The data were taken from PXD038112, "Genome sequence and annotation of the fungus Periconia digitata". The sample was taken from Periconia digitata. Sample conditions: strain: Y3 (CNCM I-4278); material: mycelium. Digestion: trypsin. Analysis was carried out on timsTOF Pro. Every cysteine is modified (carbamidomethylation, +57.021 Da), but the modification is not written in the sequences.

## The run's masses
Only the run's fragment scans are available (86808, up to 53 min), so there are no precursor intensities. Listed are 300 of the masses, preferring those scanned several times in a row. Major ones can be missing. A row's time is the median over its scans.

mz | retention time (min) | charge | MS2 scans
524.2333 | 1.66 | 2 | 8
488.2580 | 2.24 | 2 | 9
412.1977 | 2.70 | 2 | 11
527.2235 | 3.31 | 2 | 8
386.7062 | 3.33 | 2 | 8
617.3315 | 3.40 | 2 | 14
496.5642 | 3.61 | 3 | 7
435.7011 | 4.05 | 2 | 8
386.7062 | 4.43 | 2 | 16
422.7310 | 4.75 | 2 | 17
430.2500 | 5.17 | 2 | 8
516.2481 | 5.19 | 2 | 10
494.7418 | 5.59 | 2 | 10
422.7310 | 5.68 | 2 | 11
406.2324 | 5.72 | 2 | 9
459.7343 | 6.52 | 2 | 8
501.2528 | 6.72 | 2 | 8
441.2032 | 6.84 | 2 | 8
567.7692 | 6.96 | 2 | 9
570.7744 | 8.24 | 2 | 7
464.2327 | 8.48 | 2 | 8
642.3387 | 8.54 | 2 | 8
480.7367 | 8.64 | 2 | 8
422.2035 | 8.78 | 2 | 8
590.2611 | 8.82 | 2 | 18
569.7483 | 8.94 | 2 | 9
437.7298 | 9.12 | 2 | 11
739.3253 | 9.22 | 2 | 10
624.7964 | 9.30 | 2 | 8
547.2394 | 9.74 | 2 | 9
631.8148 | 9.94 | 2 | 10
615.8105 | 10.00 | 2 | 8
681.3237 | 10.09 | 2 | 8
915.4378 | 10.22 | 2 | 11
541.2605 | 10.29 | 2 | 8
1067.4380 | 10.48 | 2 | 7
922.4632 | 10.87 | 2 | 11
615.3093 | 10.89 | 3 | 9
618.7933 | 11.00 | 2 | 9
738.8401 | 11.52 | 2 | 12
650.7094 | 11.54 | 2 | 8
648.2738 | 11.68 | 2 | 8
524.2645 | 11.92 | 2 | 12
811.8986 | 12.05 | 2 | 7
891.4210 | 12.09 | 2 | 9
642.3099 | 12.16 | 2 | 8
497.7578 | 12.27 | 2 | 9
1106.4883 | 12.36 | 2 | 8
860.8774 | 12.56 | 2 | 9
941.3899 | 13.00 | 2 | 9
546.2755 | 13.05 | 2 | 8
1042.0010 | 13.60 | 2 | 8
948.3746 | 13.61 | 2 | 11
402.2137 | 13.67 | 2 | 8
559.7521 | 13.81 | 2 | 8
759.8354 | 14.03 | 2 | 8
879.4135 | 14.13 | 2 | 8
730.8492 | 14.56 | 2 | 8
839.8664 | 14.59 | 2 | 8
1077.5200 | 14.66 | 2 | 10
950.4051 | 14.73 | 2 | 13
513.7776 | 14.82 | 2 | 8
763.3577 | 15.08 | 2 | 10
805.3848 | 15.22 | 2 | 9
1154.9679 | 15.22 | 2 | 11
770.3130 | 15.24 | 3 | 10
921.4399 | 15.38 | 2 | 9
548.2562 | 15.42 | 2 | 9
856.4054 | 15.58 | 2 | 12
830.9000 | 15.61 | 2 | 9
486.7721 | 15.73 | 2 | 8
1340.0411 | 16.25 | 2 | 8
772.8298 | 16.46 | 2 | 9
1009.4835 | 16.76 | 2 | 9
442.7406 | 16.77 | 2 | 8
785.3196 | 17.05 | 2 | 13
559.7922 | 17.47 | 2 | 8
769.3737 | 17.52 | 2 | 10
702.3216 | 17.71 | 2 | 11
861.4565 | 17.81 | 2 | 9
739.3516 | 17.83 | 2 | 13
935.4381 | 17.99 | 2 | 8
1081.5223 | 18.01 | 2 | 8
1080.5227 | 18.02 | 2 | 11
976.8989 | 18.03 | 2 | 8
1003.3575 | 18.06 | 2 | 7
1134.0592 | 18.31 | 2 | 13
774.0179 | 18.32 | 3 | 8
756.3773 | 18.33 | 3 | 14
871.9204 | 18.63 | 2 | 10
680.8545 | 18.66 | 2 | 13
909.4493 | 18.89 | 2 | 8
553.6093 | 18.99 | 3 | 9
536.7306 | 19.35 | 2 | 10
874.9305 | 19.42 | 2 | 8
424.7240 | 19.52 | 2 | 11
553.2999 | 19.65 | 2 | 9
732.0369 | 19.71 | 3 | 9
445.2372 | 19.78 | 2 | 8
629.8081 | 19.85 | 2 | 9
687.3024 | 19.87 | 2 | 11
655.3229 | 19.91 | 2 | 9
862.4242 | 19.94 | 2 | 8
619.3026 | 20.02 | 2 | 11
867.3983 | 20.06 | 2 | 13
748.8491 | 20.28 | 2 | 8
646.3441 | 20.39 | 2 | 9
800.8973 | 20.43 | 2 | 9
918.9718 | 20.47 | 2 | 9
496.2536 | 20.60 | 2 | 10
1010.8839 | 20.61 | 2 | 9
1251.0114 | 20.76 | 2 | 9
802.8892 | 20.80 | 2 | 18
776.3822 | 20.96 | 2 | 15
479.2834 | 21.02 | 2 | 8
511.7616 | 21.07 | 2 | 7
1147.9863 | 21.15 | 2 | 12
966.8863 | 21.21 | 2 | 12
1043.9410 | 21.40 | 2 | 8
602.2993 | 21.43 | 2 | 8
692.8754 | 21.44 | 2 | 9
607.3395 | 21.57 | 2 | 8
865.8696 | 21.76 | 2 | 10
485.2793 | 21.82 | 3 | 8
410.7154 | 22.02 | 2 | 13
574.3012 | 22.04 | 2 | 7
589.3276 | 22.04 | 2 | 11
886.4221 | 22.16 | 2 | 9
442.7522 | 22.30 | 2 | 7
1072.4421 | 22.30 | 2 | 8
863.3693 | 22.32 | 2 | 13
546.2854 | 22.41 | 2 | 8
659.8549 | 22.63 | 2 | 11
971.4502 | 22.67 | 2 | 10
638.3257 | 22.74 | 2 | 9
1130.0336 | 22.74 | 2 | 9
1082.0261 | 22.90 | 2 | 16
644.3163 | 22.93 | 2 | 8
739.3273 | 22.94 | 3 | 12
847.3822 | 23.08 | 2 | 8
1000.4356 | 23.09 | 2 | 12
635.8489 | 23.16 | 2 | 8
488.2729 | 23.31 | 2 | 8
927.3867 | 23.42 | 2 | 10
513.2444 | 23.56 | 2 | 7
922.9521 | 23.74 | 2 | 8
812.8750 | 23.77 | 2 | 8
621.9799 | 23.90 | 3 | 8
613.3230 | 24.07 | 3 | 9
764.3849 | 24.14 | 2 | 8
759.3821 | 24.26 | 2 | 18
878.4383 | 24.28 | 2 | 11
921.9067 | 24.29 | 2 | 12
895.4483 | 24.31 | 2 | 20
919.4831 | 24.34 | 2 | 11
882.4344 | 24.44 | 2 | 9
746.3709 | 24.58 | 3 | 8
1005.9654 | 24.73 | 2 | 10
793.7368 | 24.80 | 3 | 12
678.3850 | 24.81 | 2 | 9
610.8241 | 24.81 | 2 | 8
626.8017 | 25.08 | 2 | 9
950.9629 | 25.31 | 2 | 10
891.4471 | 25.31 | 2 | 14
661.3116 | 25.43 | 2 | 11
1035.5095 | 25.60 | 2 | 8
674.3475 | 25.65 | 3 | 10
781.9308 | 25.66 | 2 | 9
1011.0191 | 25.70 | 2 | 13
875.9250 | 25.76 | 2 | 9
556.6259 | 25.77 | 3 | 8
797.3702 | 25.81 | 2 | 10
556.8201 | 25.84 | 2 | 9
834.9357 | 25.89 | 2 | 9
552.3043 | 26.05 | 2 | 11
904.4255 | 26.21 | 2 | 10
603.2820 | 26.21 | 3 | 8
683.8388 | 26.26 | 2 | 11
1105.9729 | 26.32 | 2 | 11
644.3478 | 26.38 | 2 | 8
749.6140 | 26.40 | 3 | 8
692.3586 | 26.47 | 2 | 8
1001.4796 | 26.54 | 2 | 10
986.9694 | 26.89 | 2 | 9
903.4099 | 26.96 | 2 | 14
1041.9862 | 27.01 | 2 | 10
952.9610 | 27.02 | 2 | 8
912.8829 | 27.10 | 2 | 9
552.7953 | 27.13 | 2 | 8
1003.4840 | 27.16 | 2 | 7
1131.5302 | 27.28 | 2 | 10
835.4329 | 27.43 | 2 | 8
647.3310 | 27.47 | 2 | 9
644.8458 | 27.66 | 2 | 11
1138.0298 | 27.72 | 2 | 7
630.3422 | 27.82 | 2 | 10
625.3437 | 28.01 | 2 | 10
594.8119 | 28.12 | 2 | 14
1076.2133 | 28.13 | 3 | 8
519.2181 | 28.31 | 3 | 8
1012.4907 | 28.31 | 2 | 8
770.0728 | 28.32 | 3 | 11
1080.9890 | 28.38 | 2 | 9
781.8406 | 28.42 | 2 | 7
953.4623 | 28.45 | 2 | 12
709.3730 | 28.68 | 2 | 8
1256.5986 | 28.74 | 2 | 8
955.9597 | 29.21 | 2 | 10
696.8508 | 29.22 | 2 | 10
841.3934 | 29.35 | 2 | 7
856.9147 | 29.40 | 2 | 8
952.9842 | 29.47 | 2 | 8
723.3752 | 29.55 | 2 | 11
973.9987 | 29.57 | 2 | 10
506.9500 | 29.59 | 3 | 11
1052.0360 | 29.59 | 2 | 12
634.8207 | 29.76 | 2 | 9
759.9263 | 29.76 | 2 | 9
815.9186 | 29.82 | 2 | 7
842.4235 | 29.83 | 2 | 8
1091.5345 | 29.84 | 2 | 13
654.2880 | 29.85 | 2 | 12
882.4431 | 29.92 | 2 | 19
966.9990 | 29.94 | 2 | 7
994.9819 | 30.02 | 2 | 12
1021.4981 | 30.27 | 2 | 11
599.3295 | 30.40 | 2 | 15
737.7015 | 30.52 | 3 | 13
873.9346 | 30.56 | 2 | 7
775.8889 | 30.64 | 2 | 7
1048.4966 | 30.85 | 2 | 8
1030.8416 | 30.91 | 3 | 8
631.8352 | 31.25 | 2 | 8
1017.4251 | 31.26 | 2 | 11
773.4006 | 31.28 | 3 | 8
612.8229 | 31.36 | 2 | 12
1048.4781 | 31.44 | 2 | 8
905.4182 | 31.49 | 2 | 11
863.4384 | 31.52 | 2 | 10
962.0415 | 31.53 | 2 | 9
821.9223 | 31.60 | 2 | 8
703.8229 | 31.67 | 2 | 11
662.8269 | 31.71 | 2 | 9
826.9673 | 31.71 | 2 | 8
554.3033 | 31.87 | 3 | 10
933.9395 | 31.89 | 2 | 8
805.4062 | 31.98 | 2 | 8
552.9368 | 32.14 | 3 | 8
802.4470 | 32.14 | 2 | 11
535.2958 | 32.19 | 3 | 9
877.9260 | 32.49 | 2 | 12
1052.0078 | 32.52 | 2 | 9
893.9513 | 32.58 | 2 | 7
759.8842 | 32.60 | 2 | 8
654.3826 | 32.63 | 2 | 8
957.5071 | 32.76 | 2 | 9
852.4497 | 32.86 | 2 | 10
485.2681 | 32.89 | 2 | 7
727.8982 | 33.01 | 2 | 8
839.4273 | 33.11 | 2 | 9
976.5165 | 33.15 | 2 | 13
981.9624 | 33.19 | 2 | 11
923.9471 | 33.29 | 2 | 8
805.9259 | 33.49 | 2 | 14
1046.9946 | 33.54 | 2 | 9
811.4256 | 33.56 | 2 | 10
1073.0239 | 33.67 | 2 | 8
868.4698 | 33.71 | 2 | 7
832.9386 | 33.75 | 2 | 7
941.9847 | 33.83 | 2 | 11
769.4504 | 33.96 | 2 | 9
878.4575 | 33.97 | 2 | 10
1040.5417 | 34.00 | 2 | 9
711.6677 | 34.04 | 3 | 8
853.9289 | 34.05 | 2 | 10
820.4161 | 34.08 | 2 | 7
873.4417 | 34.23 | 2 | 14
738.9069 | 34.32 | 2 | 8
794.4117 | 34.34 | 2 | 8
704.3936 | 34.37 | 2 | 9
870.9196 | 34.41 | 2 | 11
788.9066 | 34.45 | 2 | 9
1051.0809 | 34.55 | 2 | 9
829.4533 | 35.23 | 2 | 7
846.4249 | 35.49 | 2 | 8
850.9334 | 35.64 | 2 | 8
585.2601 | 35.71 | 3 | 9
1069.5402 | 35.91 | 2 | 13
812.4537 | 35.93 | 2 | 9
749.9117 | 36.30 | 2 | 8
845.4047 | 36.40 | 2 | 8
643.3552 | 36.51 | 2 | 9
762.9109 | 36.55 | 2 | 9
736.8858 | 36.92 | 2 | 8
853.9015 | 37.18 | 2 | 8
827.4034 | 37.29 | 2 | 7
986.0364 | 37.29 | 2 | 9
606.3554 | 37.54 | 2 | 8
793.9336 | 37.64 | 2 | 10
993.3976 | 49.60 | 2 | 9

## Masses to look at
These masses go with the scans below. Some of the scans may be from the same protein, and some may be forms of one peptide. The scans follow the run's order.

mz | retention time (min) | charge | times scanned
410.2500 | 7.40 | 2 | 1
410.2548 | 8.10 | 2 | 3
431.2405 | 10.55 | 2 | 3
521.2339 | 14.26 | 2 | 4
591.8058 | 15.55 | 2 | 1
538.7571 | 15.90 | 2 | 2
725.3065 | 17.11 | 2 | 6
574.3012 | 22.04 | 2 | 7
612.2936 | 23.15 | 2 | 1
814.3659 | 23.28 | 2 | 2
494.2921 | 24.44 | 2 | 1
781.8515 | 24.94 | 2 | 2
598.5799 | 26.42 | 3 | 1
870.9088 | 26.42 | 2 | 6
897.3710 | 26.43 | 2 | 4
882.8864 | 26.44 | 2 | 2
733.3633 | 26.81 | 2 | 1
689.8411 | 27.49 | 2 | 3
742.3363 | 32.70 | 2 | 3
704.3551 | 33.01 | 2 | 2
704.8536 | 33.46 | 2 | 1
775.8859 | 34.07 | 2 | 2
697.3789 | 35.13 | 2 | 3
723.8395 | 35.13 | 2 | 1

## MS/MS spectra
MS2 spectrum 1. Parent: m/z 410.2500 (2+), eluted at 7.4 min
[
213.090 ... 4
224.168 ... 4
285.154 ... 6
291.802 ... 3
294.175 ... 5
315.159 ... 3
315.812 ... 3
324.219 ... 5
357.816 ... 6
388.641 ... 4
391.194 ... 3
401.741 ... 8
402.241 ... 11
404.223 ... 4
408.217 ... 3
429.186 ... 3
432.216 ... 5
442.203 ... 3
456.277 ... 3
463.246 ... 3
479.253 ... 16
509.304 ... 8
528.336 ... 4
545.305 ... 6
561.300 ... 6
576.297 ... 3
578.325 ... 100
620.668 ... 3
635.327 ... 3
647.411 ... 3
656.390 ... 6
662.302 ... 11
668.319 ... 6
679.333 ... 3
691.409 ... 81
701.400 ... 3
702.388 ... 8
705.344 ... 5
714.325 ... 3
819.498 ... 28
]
Interpretation: KIVANFK
Est. probability: 85%
Explained peaks: 285.154 [internal VAN], 391.194 [y3-NH3], 401.741 [prec-NH3²⁺], 408.217 [y3], 479.253 [y4], 509.304 [b5-NH3], 561.300 [y5-NH3], 578.325 [y5], 691.409 [y6]

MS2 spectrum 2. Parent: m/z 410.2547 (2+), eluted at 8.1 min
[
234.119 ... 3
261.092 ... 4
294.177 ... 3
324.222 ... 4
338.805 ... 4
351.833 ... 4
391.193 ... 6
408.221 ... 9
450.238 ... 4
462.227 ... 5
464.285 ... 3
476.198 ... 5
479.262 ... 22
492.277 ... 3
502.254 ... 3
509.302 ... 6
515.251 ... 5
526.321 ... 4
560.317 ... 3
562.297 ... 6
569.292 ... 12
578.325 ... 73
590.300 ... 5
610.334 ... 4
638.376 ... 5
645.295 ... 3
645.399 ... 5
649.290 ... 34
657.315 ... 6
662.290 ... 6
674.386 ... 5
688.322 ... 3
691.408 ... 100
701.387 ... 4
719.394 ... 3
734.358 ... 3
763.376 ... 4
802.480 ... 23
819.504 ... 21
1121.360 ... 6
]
Same precursor as scan 1. The peaks in common include that scan's y3, y4, y5 and y6.
Interpretation: KIVANFK
Est. probability: 99%
Explained peaks: 294.177 [y2], 324.222 [b3-NH3], 391.193 [y3-NH3], 408.221 [y3], 462.227 [y4-NH3], 479.262 [y4], 509.302 [b5-NH3], 578.325 [y5], 674.386 [y6-NH3], 691.408 [y6], 819.504 [prec]

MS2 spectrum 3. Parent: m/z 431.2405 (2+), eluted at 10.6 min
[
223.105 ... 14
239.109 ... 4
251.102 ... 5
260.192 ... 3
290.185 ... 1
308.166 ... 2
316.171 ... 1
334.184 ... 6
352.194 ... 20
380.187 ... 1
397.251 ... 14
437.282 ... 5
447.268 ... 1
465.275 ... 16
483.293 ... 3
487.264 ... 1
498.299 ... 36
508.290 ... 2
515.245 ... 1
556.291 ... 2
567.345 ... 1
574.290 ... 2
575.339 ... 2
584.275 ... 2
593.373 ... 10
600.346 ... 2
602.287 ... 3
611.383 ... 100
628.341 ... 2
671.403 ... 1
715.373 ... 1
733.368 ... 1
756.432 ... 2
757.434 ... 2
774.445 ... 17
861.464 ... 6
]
Interpretation: SYLTHLK
Est. probability: 99%
Explained peaks: 223.105 [a2], 251.102 [b2], 260.192 [y2], 334.184 [internal LTH-H2O], 352.194 [internal LTH], 397.251 [y3], 465.275 [internal LTHL], 498.299 [y4], 574.290 [a5], 584.275 [b5-H2O], 593.373 [y5-H2O], 602.287 [b5], 611.383 [y5], 715.373 [b6], 756.432 [y6-H2O], 774.445 [y6]

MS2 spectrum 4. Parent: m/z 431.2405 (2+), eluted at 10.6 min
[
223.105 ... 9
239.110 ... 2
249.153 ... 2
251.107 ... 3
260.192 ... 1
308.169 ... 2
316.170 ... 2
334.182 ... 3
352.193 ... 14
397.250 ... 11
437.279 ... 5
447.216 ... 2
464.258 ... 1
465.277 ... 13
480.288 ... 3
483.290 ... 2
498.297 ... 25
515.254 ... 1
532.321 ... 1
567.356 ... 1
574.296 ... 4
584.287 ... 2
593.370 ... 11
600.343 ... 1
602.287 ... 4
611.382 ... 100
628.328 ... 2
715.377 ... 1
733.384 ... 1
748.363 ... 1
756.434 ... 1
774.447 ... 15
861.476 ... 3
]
The same precursor as scan 3 and at about the same time. Recurring here: scan 3's b2, b5, b6, y2, y3, y4, y5 and y6.
Interpretation: SYLTHLK
Est. probability: 99%
Explained peaks: 223.105 [a2], 239.110 [internal TH], 251.107 [b2], 260.192 [y2], 334.182 [internal LTH-H2O], 352.193 [internal LTH], 397.250 [y3], 447.216 [b4-H2O], 465.277 [internal LTHL], 480.288 [y4-H2O], 498.297 [y4], 515.254 [internal YLTH], 574.296 [a5], 584.287 [b5-H2O], 593.370 [y5-H2O], 602.287 [b5], 611.382 [y5], 715.377 [b6], 756.434 [y6-H2O], 774.447 [y6], 861.476 [prec]

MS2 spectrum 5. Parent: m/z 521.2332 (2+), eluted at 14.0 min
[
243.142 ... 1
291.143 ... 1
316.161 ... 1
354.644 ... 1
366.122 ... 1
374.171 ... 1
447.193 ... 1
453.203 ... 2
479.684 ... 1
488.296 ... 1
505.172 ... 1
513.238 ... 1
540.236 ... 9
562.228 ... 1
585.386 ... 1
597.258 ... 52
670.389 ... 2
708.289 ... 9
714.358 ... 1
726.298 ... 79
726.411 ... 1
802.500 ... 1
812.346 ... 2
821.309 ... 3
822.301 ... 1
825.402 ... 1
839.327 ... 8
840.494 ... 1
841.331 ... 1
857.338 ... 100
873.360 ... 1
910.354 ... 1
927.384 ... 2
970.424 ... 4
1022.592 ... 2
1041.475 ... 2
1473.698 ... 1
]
Interpretation: ALMEGSYDR
Est. probability: 99%
Explained peaks: 354.644 [y6-H2O²⁺], 374.171 [internal LME], 453.203 [y3], 540.236 [y4], 597.258 [y5], 708.289 [y6-H2O], 726.298 [y6], 839.327 [y7-H2O], 857.338 [y7], 970.424 [y8]

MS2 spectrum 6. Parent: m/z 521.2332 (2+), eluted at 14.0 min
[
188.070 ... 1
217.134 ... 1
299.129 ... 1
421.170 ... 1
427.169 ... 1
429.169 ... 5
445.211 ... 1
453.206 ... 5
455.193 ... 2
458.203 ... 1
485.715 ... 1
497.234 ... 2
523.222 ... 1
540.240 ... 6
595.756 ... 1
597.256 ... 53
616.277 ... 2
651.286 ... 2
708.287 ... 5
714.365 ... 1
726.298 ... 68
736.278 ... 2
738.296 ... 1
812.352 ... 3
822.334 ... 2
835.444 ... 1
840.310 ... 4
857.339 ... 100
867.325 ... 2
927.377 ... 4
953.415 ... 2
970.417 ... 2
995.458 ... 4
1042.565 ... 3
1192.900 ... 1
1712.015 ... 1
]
Same precursor as scan 5 and at about the same time. Recurring here: scan 5's y3, y4, y5, y6, y7 and y8.
Interpretation: ALMEGSYDR
Est. probability: 99%
Explained peaks: 299.129 [y5²⁺], 429.169 [y7²⁺], 445.211 [b4], 453.206 [y3], 485.715 [y8²⁺], 523.222 [y4-NH3], 540.240 [y4], 597.256 [y5], 708.287 [y6-H2O], 726.298 [y6], 840.310 [y7-NH3], 857.339 [y7], 953.415 [y8-NH3], 970.417 [y8]

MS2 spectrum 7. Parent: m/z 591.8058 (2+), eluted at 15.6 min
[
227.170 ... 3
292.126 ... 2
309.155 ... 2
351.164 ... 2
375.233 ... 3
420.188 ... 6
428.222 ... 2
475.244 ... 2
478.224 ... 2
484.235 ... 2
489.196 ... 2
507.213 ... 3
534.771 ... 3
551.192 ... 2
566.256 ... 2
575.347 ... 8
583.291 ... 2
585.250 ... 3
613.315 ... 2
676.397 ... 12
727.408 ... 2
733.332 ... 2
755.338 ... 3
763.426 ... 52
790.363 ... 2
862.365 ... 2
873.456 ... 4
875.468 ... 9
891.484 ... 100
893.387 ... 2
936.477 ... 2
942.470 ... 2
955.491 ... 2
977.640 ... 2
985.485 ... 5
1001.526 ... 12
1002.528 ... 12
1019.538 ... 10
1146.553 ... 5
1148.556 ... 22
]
Interpretation: YQQSTSLLSR
Est. probability: 99%
Explained peaks: 292.126 [b2], 375.233 [y3], 420.188 [b3], 507.213 [b4], 575.347 [y5], 583.291 [prec-NH3²⁺], 676.397 [y6], 763.426 [y7], 790.363 [b7-H2O], 873.456 [y8-H2O], 891.484 [y8], 1001.526 [y9-H2O], 1002.528 [y9-NH3], 1019.538 [y9]

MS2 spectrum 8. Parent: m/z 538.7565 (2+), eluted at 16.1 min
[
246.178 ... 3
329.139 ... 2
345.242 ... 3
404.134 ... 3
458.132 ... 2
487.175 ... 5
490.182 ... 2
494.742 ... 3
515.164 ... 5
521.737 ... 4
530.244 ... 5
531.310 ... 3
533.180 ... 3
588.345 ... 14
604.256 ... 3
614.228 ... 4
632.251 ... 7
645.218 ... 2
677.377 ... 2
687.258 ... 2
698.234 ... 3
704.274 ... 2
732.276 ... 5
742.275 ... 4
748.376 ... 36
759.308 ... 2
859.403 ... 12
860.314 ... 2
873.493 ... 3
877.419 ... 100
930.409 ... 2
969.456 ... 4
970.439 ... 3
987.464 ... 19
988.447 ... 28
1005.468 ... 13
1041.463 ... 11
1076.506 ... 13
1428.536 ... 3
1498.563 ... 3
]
Interpretation: AQECGWVVK
Est. probability: 99%
Explained peaks: 246.178 [y2], 329.139 [b3], 345.242 [y3], 404.134 [internal CGW], 530.244 [prec-NH3²⁺], 533.180 [internal ECGW], 588.345 [y5], 704.274 [a6], 732.276 [b6], 748.376 [y6], 859.403 [y7-H2O], 877.419 [y7], 930.409 [b8], 987.464 [y8-H2O], 988.447 [y8-NH3], 1005.468 [y8], 1076.506 [prec]

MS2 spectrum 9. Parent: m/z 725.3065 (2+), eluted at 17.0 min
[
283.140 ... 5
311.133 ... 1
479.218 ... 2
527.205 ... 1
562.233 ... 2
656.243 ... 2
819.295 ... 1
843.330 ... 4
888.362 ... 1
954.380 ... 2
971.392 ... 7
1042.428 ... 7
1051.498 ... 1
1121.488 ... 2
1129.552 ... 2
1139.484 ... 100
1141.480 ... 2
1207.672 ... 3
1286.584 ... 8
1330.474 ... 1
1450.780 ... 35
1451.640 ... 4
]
Interpretation: YFPAQDDEYSSK
Est. probability: 90%
Explained peaks: 283.140 [a2], 311.133 [b2], 527.205 [internal PAQDD], 843.330 [y7], 954.380 [y8-NH3], 971.392 [y8], 1042.428 [y9], 1121.488 [y10-H2O], 1139.484 [y10]

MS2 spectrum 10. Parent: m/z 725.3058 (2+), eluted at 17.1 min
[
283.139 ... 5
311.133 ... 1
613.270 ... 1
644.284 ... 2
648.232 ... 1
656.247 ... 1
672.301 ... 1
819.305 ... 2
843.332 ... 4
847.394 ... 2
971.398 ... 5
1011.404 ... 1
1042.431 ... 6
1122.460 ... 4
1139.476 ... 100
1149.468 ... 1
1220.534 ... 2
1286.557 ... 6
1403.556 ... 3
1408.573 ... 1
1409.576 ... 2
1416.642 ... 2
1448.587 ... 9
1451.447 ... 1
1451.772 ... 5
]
Same precursor as scan 9 and at about the same time. Shared peaks include that scan's b2, y7, y8, y9 and y10.
Interpretation: YFPAQDDEYSSK
Est. probability: 90%
Explained peaks: 283.139 [a2], 311.133 [b2], 656.247 [internal PAQDDE], 843.332 [y7], 971.398 [y8], 1042.431 [y9], 1122.460 [y10-NH3], 1139.476 [y10], 1286.557 [y11]

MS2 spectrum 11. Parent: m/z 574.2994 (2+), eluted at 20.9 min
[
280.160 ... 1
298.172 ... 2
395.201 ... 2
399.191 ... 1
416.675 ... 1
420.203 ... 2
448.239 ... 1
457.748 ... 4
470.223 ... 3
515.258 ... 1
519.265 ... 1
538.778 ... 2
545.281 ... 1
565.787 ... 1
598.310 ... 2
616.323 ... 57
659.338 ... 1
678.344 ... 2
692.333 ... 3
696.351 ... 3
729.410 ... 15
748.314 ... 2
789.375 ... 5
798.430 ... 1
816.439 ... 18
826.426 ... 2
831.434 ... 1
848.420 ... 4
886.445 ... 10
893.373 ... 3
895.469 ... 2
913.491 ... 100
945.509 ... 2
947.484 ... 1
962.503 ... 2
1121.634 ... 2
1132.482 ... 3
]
Interpretation: AYPSIPVSDAK
Est. probability: 99%
Explained peaks: 298.172 [internal PSI], 420.203 [y4], 448.239 [y9-H2O²⁺], 470.223 [internal PVSDA], 519.265 [y5], 538.778 [y10²⁺], 565.787 [prec-NH3²⁺], 598.310 [y6-H2O], 616.323 [y6], 729.410 [y7], 798.430 [y8-H2O], 816.439 [y8], 895.469 [y9-H2O], 913.491 [y9]

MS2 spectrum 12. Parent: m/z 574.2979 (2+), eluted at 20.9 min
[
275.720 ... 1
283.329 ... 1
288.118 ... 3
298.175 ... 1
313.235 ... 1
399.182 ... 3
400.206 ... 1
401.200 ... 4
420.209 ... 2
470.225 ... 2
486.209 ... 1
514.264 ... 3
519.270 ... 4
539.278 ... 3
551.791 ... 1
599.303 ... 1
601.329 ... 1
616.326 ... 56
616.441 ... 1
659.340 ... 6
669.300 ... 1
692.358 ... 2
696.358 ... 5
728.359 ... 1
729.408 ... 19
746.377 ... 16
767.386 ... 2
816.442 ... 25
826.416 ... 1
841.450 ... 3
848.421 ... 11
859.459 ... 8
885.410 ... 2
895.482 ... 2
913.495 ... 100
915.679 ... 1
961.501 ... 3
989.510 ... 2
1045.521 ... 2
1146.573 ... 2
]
Same precursor as scan 11 and at about the same time. Recurring here: scan 11's y4, y5, y6, y7, y8 and y9.
Interpretation: AYPSIPVSDAK
Est. probability: 99%
Explained peaks: 298.175 [internal PSI], 399.182 [internal PVSD], 400.206 [y8-NH3²⁺], 420.209 [y4], 470.225 [internal PVSDA], 514.264 [b5-H2O], 519.270 [y5], 599.303 [y6-NH3], 616.326 [y6], 729.408 [y7], 816.442 [y8], 895.482 [y9-H2O], 913.495 [y9]

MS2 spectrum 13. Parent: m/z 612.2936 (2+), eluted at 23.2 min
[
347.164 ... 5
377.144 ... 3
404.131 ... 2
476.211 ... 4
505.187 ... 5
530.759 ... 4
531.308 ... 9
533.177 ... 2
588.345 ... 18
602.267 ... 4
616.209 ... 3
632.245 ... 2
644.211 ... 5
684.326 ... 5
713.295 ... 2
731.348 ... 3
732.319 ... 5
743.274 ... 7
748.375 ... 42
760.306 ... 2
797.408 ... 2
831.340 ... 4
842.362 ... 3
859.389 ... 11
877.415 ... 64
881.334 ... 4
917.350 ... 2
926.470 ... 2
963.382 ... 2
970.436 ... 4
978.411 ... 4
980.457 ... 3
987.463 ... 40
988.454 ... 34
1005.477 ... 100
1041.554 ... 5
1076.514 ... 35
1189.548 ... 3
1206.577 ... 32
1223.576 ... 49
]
Against scan 8, this peptide measures about 147.07 Da heavier. Recurring here: that scan's y5, y6, y7 and y8. Shifted by that mass: scan 8's b3 to 476.211 (b4 here).
Interpretation: FAQECGWVVK
Est. probability: 99%
Explained peaks: 347.164 [b3], 476.211 [b4], 533.177 [internal ECGW], 588.345 [y5], 731.348 [y6-NH3], 748.375 [y6], 877.415 [y7], 978.411 [b8], 987.463 [y8-H2O], 988.454 [y8-NH3], 1005.477 [y8], 1076.514 [y9], 1223.576 [prec]

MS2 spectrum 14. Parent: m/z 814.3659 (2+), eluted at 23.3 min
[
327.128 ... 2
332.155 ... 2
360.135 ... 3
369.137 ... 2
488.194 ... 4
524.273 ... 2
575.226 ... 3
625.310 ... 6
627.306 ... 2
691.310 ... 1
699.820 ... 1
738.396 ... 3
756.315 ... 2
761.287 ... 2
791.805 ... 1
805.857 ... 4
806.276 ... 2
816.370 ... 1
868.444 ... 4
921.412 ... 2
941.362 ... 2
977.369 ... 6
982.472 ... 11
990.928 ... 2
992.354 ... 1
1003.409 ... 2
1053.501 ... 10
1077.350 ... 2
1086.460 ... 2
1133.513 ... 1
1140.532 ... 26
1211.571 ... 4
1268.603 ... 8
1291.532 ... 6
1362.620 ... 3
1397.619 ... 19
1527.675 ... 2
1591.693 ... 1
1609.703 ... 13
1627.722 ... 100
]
Interpretation: TEEGASADEITTFEK
Est. probability: 99%
Explained peaks: 360.135 [b3], 488.194 [b5], 524.273 [y4], 575.226 [b6], 625.310 [y5], 738.396 [y6], 761.287 [b8], 805.857 [prec-NH3²⁺], 982.472 [y8], 1003.409 [b10], 1053.501 [y9], 1086.460 [b11-H2O], 1140.532 [y10], 1211.571 [y11], 1268.603 [y12], 1397.619 [y13], 1627.722 [prec]

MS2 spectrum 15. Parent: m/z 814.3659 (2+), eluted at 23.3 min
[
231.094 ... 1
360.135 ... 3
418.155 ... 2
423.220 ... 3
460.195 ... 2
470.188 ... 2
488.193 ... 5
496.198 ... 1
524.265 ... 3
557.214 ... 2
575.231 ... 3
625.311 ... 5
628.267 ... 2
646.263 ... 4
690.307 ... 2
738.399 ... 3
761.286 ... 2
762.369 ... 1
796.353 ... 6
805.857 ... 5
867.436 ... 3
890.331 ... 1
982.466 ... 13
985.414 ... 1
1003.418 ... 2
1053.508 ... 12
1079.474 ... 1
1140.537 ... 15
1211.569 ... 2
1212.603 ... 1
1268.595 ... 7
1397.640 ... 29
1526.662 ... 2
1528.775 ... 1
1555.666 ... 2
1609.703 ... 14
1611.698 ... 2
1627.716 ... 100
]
The same precursor as scan 14 and at about the same time. Recurring here: that scan's y5, y6, y8, y9, y10, y11, y12 and y13.
Interpretation: TEEGASADEITTFEK
Est. probability: 99%
Explained peaks: 231.094 [b2], 360.135 [b3], 423.220 [y3], 470.188 [b5-H2O], 488.193 [b5], 524.265 [y4], 557.214 [b6-H2O], 575.231 [b6], 625.311 [y5], 628.267 [b7-H2O], 646.263 [b7], 690.307 [y13-H2O²⁺], 738.399 [y6], 761.286 [b8], 805.857 [prec-NH3²⁺], 867.436 [y7], 890.331 [b9], 982.466 [y8], 985.414 [b10-H2O], 1003.418 [b10], 1053.508 [y9], 1140.537 [y10], 1211.569 [y11], 1268.595 [y12], 1397.640 [y13], 1526.662 [y14], 1627.716 [prec]

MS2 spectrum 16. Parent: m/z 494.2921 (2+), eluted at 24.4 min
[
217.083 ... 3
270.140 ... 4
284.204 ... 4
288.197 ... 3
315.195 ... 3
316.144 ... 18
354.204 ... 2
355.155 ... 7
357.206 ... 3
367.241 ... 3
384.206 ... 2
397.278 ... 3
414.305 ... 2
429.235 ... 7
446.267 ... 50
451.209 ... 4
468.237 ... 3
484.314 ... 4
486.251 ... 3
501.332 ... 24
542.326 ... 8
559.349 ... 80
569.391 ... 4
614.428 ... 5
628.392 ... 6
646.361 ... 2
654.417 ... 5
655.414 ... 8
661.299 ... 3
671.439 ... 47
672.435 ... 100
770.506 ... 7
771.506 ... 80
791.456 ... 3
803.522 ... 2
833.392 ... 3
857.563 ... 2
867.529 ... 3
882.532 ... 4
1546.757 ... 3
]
Interpretation: SEVLIGTIR
Est. probability: 99%
Explained peaks: 217.083 [b2], 288.197 [y2], 316.144 [b3], 429.235 [b4], 446.267 [y4], 542.326 [b5], 559.349 [y5], 654.417 [y6-H2O], 655.414 [y6-NH3], 672.435 [y6], 771.506 [y7], 882.532 [y8-H2O]

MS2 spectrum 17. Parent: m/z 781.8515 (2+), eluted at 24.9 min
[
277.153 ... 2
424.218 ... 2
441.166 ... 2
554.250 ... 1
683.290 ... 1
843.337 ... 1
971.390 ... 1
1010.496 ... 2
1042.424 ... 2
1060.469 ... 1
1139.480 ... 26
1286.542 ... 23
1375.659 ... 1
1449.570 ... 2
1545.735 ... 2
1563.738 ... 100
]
Compared with scan 9, the neutral mass is about 113.09 Da heavier. Recurring here: scan 9's y7, y8, y9 and y10. Moved by the same mass: that scan's b2 to 424.218 (b3 here).
Interpretation: IYFPAQDDEYSSK
Est. probability: 90%
Explained peaks: 277.153 [b2], 424.218 [b3], 843.337 [y7], 971.390 [y8], 1042.424 [y9], 1139.480 [y10], 1286.542 [y11]

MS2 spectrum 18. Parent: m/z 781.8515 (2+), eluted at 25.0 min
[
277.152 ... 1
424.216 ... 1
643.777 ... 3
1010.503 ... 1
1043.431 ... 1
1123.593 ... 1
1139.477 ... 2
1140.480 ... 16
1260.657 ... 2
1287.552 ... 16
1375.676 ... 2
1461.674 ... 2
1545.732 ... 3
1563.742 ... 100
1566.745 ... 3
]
Same precursor as scan 17 and at about the same time. The peaks in common include that scan's b2, b3 and y10.
Interpretation: IYFPAQDDEYSSK
Est. probability: 60%
Explained peaks: 277.152 [b2], 424.216 [b3], 643.777 [y11²⁺], 1139.477 [y10]

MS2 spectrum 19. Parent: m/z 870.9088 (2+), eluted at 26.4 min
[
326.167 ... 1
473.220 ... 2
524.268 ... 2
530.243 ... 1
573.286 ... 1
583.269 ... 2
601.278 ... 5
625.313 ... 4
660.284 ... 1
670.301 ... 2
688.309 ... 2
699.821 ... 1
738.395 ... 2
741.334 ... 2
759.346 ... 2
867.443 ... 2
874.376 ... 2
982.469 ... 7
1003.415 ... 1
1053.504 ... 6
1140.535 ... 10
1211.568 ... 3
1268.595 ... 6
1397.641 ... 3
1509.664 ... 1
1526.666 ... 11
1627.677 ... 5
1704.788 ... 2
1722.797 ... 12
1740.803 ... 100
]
Against scan 14, the neutral mass is about 113.09 Da heavier. Shared peaks include scan 14's y5, y6, y8, y9, y10, y11, y12 and y13. Shifted by that mass: scan 14's b3 to 473.220 (b4 here), b5 to 601.278 (b6 here), b6 to 688.309 (b7 here), b8 to 874.376 (b9 here).
Interpretation: LTEEGASADEITTFEK
Est. probability: 99%
Explained peaks: 326.167 [b3-H2O], 473.220 [b4], 524.268 [y4], 530.243 [b5], 573.286 [a6], 583.269 [b6-H2O], 601.278 [b6], 625.313 [y5], 670.301 [b7-H2O], 688.309 [b7], 738.395 [y6], 741.334 [b8-H2O], 759.346 [b8], 867.443 [y7], 874.376 [b9], 982.469 [y8], 1003.415 [b10], 1053.504 [y9], 1140.535 [y10], 1211.568 [y11], 1268.595 [y12], 1397.641 [y13], 1509.664 [y14-NH3], 1526.666 [y14], 1740.803 [prec]

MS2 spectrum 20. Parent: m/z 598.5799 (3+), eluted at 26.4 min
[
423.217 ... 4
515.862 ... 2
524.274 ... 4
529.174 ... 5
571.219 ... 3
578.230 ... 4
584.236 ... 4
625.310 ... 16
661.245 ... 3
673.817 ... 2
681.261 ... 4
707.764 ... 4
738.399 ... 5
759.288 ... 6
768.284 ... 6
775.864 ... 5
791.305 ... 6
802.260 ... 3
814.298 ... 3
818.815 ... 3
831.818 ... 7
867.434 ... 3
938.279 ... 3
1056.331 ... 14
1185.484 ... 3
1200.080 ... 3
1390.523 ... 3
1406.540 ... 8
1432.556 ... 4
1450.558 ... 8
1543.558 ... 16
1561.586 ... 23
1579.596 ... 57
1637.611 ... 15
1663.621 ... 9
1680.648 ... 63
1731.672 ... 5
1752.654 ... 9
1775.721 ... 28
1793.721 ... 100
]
Against scan 19, this peptide measures about 52.91 Da heavier. Shared peaks include scan 19's y4, y5, y6 and y7. Shifted by that mass: that scan's b10 to 1056.331, y13 to 1450.558, y14 to 1579.596.
Interpretation: LTEEGASADEITTFEK with an iron(III) ion in place of three protons (+52.911 Da); the site is not settled
Est. probability: 90%
Explained peaks: 423.217 [y3], 524.274 [y4], 625.310 [y5], 738.399 [y6], 831.818 [y15-H2O²⁺], 867.434 [y7], 1056.331 [b10], 1432.556 [y13-H2O], 1450.558 [y13], 1561.586 [y14-H2O], 1579.596 [y14], 1663.621 [y15-NH3], 1680.648 [y15], 1793.721 [prec]

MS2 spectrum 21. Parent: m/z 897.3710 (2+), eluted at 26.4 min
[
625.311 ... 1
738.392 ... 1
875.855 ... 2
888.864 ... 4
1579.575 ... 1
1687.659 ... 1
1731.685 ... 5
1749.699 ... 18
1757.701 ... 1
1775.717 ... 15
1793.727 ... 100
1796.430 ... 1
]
Interpretation: LTEEGASADEITTFEK, carrying an iron(III) ion in place of three protons (+52.911 Da) at an undetermined site
Est. probability: 40%
Explained peaks: 625.311 [y5], 738.392 [y6], 888.864 [prec-NH3²⁺], 1579.575 [y14], 1793.727 [prec]

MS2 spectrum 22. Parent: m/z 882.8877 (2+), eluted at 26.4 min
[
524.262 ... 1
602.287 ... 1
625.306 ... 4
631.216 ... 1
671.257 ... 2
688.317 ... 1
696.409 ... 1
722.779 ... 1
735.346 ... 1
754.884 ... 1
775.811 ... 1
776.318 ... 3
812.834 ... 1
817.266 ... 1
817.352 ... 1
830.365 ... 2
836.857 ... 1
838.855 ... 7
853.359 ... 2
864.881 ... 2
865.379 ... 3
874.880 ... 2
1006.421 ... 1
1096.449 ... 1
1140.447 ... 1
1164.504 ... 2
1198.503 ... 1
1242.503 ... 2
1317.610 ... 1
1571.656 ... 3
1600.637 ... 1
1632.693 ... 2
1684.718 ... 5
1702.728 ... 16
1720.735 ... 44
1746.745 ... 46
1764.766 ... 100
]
Interpretation: LTEEGASADEITTFEK and an aluminium ion in place of three protons (+23.958 Da), position not fixed by the fragments
Est. probability: 40%
Explained peaks: 524.262 [y4], 625.306 [y5], 688.317 [b7], 775.811 [y14²⁺], 817.352 [y15-H2O²⁺], 1006.421 [y8], 1140.447 [b11], 1164.504 [y10], 1600.637 [b15-H2O]

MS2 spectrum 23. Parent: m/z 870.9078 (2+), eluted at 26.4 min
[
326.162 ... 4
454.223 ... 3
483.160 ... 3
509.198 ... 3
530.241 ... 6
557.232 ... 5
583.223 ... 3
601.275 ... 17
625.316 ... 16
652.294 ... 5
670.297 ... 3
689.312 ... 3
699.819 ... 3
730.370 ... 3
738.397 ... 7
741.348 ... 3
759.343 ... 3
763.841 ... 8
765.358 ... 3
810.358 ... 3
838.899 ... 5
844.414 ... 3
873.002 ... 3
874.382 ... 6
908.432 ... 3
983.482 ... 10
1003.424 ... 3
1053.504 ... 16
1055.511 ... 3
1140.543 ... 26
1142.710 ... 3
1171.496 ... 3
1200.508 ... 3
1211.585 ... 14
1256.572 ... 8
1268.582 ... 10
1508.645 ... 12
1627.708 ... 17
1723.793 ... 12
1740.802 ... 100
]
The same precursor as scan 19 and at about the same time. Recurring here: scan 19's b9, b10, y5, y6, y9, y10, y11 and y12.
Interpretation: LTEEGASADEITTFEK
Est. probability: 99%
Explained peaks: 530.241 [b5], 601.275 [b6], 625.316 [y5], 670.297 [b7-H2O], 738.397 [y6], 741.348 [b8-H2O], 759.343 [b8], 763.841 [y14²⁺], 874.382 [b9], 1003.424 [b10], 1053.504 [y9], 1140.543 [y10], 1211.585 [y11], 1268.582 [y12], 1508.645 [y14-H2O], 1627.708 [y15], 1740.802 [prec]

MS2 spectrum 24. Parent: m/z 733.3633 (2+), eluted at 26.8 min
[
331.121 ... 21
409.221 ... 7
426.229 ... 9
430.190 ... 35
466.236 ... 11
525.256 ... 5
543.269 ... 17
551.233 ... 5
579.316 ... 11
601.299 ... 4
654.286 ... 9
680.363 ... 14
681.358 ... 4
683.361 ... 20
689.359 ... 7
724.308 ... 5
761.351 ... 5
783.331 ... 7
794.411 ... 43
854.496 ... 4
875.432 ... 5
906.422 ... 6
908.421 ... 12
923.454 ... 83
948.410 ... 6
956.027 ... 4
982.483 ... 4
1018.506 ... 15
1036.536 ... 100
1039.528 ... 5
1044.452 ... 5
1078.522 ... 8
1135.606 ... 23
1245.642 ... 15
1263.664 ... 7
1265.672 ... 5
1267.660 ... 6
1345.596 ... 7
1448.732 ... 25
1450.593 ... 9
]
Interpretation: SDQVIENTLGYAR
Est. probability: 99%
Explained peaks: 331.121 [b3], 409.221 [y3], 430.190 [b4], 466.236 [y4], 525.256 [b5-H2O], 543.269 [b5], 579.316 [y5], 680.363 [y6], 794.411 [y7], 906.422 [y8-NH3], 923.454 [y8], 982.483 [b9-H2O], 1018.506 [y9-H2O], 1036.536 [y9], 1135.606 [y10], 1245.642 [y11-H2O], 1263.664 [y11]

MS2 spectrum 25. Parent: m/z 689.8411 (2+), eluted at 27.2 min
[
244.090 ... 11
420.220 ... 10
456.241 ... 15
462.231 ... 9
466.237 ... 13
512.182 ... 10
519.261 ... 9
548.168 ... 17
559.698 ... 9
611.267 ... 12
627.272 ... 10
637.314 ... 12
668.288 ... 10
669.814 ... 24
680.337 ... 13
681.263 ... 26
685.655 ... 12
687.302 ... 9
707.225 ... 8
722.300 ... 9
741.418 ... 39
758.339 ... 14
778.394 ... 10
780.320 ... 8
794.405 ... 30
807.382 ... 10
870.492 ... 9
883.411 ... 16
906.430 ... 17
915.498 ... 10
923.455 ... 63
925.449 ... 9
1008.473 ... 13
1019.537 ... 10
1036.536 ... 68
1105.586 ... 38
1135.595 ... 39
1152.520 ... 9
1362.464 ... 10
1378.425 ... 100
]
Compared with scan 24, this peptide measures about 87.04 Da lighter. Shared peaks include scan 24's y4, y7, y8, y9 and y10.
Interpretation: DQVIENTLGYAR
Est. probability: 85%
Explained peaks: 244.090 [b2], 456.241 [b4], 462.231 [y8²⁺], 466.237 [y4], 794.405 [y7], 906.430 [y8-NH3], 923.455 [y8], 1036.536 [y9], 1135.595 [y10]

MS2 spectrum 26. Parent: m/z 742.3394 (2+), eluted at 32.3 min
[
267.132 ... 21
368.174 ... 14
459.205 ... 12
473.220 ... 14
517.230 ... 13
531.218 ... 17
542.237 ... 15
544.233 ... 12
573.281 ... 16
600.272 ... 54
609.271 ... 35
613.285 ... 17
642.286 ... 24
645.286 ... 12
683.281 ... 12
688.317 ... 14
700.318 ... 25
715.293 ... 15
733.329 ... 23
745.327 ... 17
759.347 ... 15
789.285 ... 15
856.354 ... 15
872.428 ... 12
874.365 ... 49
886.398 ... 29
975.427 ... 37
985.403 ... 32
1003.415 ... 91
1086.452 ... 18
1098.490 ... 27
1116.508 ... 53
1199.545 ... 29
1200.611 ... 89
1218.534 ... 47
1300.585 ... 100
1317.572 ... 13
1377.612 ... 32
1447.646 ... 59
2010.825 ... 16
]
Against scan 23, this peptide measures about 257.14 Da lighter. Recurring here: scan 23's b8, b9 and b10. Shifted by that mass: scan 23's y5 to 368.174 (y3 here).
Interpretation: LTEEGASADEITTF
Est. probability: 99%
Explained peaks: 267.132 [y2], 368.174 [y3], 459.205 [internal DEIT], 473.220 [b4], 688.317 [b7], 733.329 [prec-H2O²⁺], 759.347 [b8], 856.354 [b9-H2O], 874.365 [b9], 975.427 [a10], 985.403 [b10-H2O], 1003.415 [b10], 1098.490 [b11-H2O], 1116.508 [b11], 1199.545 [b12-H2O], 1300.585 [b13-H2O]

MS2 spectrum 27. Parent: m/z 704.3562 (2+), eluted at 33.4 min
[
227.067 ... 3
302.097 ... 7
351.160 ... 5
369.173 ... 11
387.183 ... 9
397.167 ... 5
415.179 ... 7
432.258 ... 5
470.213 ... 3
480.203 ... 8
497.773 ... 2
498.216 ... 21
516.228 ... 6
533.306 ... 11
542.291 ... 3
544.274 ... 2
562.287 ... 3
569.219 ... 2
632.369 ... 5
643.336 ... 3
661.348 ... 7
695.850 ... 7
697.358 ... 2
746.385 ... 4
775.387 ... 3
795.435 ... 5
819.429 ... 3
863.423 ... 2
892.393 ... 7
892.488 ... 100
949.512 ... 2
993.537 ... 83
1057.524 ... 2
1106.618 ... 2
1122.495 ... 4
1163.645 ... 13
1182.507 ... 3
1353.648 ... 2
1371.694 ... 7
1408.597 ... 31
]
Interpretation: EDGITPYVTVWK
Est. probability: 99%
Explained peaks: 227.067 [b2-H2O], 302.097 [b3], 387.183 [a4], 397.167 [b4-H2O], 415.179 [b4], 432.258 [y3], 498.216 [b5-H2O], 516.228 [b5], 533.306 [y4], 632.369 [y5], 695.850 [prec-NH3²⁺], 746.385 [internal PYVTVW], 795.435 [y6], 892.488 [y7], 993.537 [y8], 1057.524 [b10-H2O], 1106.618 [y9], 1163.645 [y10]

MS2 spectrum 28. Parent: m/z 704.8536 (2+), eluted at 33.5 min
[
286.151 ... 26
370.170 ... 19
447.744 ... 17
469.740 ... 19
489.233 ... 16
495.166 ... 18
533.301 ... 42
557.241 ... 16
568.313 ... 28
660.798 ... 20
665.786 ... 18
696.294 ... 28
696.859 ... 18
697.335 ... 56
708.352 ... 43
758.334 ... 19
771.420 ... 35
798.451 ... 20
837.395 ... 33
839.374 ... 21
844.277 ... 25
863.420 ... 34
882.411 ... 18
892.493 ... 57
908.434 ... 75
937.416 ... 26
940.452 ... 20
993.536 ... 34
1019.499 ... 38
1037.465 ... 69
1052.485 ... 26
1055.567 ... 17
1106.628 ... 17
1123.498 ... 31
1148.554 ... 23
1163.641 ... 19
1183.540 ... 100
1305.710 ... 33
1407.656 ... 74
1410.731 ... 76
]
Interpretation: EDGITPYVTVWK isolated at M+1
Est. probability: 90%
Explained peaks: 533.301 [y4], 758.334 [b7-H2O], 892.493 [y7], 993.536 [y8], 1106.628 [y9], 1163.641 [y10]

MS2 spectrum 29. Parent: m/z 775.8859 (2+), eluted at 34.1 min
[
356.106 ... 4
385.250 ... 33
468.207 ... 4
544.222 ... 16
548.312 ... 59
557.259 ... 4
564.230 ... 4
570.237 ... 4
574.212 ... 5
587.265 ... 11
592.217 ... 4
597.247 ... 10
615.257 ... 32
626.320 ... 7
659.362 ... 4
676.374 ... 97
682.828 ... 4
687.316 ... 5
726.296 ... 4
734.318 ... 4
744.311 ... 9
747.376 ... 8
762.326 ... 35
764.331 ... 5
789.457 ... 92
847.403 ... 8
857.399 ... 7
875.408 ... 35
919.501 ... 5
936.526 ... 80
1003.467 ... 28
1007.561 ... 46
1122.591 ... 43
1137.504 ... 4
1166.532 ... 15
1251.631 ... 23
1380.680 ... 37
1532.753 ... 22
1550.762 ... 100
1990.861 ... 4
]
Interpretation: GLEEDAFIQYPIR
Est. probability: 99%
Explained peaks: 385.250 [y3], 544.222 [b5], 548.312 [y4], 587.265 [a6], 597.247 [b6-H2O], 615.257 [b6], 626.320 [y10²⁺], 676.374 [y5], 744.311 [b7-H2O], 747.376 [y12²⁺], 762.326 [b7], 789.457 [y6], 857.399 [b8-H2O], 875.408 [b8], 919.501 [y7-NH3], 936.526 [y7], 1003.467 [b9], 1007.561 [y8], 1122.591 [y9], 1166.532 [b10], 1251.631 [y10], 1380.680 [y11]

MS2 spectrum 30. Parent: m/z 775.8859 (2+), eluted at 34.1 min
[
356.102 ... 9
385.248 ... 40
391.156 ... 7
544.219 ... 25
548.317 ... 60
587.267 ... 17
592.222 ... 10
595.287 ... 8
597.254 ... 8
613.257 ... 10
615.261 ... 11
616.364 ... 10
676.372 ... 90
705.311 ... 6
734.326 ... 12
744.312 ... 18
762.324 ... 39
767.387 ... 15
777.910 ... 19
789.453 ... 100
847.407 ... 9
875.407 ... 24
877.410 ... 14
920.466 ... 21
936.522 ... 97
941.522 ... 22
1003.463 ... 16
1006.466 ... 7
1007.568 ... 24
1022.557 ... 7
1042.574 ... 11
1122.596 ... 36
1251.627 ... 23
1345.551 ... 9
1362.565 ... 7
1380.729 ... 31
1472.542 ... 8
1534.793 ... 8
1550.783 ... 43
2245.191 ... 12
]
Same precursor as scan 29 and at about the same time. Shared peaks include scan 29's y3, y4, y5, y6, y7, y8, y9 and y10.
Interpretation: GLEEDAFIQYPIR
Est. probability: 99%
Explained peaks: 385.248 [y3], 544.219 [b5], 548.317 [y4], 597.254 [b6-H2O], 615.261 [b6], 676.372 [y5], 734.326 [a7], 744.312 [b7-H2O], 762.324 [b7], 767.387 [prec-NH3²⁺], 789.453 [y6], 847.407 [a8], 875.407 [b8], 936.522 [y7], 1003.463 [b9], 1007.568 [y8], 1122.596 [y9], 1251.627 [y10]

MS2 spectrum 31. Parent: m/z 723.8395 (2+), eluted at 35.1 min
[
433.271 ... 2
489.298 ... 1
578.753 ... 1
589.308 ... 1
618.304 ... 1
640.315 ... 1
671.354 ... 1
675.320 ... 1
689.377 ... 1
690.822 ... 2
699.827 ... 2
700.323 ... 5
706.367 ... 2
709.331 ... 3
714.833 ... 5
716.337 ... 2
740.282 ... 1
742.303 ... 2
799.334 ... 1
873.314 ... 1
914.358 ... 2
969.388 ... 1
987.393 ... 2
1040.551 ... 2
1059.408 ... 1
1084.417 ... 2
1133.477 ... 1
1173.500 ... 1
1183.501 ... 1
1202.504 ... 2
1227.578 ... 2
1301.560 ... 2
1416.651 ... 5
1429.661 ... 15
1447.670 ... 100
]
Interpretation: SLLFLDSEGSVVK and an iron(III) ion in place of three protons (+52.911 Da), position not fixed by the fragments
Est. probability: 40%
Explained peaks: 489.298 [y5], 689.377 [b6], 714.833 [prec-H2O²⁺], 740.282 [y7-H2O], 873.314 [y8], 969.388 [y9-NH3], 1084.417 [b10-H2O], 1133.477 [y10], 1183.501 [b11-H2O]

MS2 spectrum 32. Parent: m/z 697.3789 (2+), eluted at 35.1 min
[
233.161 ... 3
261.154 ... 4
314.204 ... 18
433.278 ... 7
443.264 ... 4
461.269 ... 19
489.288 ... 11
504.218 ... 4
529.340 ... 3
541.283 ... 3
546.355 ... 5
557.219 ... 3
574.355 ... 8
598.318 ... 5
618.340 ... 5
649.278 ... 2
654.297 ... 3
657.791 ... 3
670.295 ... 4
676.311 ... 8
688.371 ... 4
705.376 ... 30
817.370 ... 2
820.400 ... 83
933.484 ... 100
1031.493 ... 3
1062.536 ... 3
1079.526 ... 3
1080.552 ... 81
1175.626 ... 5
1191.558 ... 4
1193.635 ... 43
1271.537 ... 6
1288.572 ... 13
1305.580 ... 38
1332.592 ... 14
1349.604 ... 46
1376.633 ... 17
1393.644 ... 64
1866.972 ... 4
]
Interpretation: SLLFLDSEGSVVK
Est. probability: 99%
Explained peaks: 314.204 [b3], 433.278 [a4], 443.264 [b4-H2O], 461.269 [b4], 574.355 [b5], 618.340 [y6], 688.371 [prec-H2O²⁺], 705.376 [y7], 820.400 [y8], 933.484 [y9], 1031.493 [b10-H2O], 1062.536 [y10-H2O], 1080.552 [y10], 1175.626 [y11-H2O], 1193.635 [y11]

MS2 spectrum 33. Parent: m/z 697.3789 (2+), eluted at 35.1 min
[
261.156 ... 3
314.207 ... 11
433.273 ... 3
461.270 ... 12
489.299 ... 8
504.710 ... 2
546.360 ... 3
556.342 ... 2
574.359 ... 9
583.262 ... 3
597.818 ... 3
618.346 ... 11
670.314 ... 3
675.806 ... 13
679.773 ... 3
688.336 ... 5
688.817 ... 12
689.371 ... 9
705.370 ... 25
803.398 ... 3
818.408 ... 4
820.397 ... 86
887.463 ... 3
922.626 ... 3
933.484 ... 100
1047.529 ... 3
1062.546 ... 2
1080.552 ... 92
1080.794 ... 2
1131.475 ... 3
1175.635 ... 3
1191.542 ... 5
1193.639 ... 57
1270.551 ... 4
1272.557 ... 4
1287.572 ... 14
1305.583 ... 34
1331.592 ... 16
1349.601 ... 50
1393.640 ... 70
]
The same precursor as scan 32 and at about the same time. Shared peaks include that scan's b4, b5, y6, y7, y8, y9, y10 and y11.
Interpretation: SLLFLDSEGSVVK
Est. probability: 99%
Explained peaks: 261.156 [internal LF], 314.207 [b3], 461.270 [b4], 489.299 [y5], 546.360 [a5], 556.342 [b5-H2O], 574.359 [b5], 618.346 [y6], 705.370 [y7], 820.397 [y8], 887.463 [b8-H2O], 933.484 [y9], 1062.546 [y10-H2O], 1080.552 [y10], 1175.635 [y11-H2O], 1193.639 [y11]

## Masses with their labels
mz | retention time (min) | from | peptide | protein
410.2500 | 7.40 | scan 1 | KIVANFK | Translationally-controlled tumor protein homolog (A0A9W4XQ00)
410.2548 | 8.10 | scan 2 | KIVANFK | Translationally-controlled tumor protein homolog (A0A9W4XQ00)
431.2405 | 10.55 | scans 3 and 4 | SYLTHLK | Translationally-controlled tumor protein homolog (A0A9W4XQ00)
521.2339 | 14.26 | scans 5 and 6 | ALMEGSYDR | PCI domain-containing protein (A0A9W4UEI1)
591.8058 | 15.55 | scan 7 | YQQSTSLLSR | PCI domain-containing protein (A0A9W4UEI1)
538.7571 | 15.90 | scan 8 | AQECGWVVK | PCI domain-containing protein (A0A9W4UEI1)
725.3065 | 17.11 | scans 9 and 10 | YFPAQDDEYSSK | PCI domain-containing protein (A0A9W4UEI1)
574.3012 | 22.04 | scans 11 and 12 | AYPSIPVSDAK | PCI domain-containing protein (A0A9W4UEI1)
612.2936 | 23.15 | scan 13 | FAQECGWVVK | PCI domain-containing protein (A0A9W4UEI1)
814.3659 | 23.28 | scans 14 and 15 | TEEGASADEITTFEK | Translationally-controlled tumor protein homolog (A0A9W4XQ00)
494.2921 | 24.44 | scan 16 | SEVLIGTIR | PCI domain-containing protein (A0A9W4UEI1)
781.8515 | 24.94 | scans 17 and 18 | IYFPAQDDEYSSK | PCI domain-containing protein (A0A9W4UEI1)
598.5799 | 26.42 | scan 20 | LTEEGASADEITTFEK + an iron(III) ion in place of three protons (+52.911 Da) (site open) | Translationally-controlled tumor protein homolog (A0A9W4XQ00)
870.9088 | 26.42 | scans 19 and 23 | LTEEGASADEITTFEK | Translationally-controlled tumor protein homolog (A0A9W4XQ00)
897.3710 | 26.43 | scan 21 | LTEEGASADEITTFEK with an iron(III) ion in place of three protons (+52.911 Da) (unlocalised) (only a guess) | Translationally-controlled tumor protein homolog (A0A9W4XQ00), if the peptide is right
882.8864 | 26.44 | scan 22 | LTEEGASADEITTFEK and an aluminium ion in place of three protons (+23.958 Da), position not fixed by the fragments (only a guess) | Translationally-controlled tumor protein homolog (A0A9W4XQ00), if the peptide is right
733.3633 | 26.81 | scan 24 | SDQVIENTLGYAR | PCI domain-containing protein (A0A9W4UEI1)
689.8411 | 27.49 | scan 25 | DQVIENTLGYAR | PCI domain-containing protein (A0A9W4UEI1)
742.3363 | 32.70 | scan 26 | LTEEGASADEITTF | Translationally-controlled tumor protein homolog (A0A9W4XQ00)
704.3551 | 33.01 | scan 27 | EDGITPYVTVWK | Translationally-controlled tumor protein homolog (A0A9W4XQ00)
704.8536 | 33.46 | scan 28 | EDGITPYVTVWK isolated at M+1 | Translationally-controlled tumor protein homolog (A0A9W4XQ00)
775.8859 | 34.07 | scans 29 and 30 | GLEEDAFIQYPIR | PCI domain-containing protein (A0A9W4UEI1)
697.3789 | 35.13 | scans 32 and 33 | SLLFLDSEGSVVK | PCI domain-containing protein (A0A9W4UEI1)
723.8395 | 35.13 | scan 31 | SLLFLDSEGSVVK with an iron(III) ion in place of three protons (+52.911 Da) (unlocalised) (only a guess) | PCI domain-containing protein (A0A9W4UEI1), if the peptide is right

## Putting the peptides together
- Scans 1, 2, 3, 4, 14, 15, 19, 20, 23, 26, 27 and 28: 6 peptides of Translationally-controlled tumor protein homolog (PDIGIT_LOCUS9633, A0A9W4XQ00). These scans cover residues 122-128, 138-153, 161-167 and 190-201 of its 209 residues. Scans 21 and 22 may belong here too.
- Scans 5, 6, 7, 8, 9, 10, 11, 12, 13, 16, 17, 24, 25, 29, 30, 32 and 33: 12 peptides of PCI domain-containing protein (PDIGIT_LOCUS8033, A0A9W4UEI1). These scans cover residues 114-123, 228-240, 244-252, 271-279, 289-322, 326-338 and 344-356 of its 362 residues. Scans 18 and 31 may belong here too.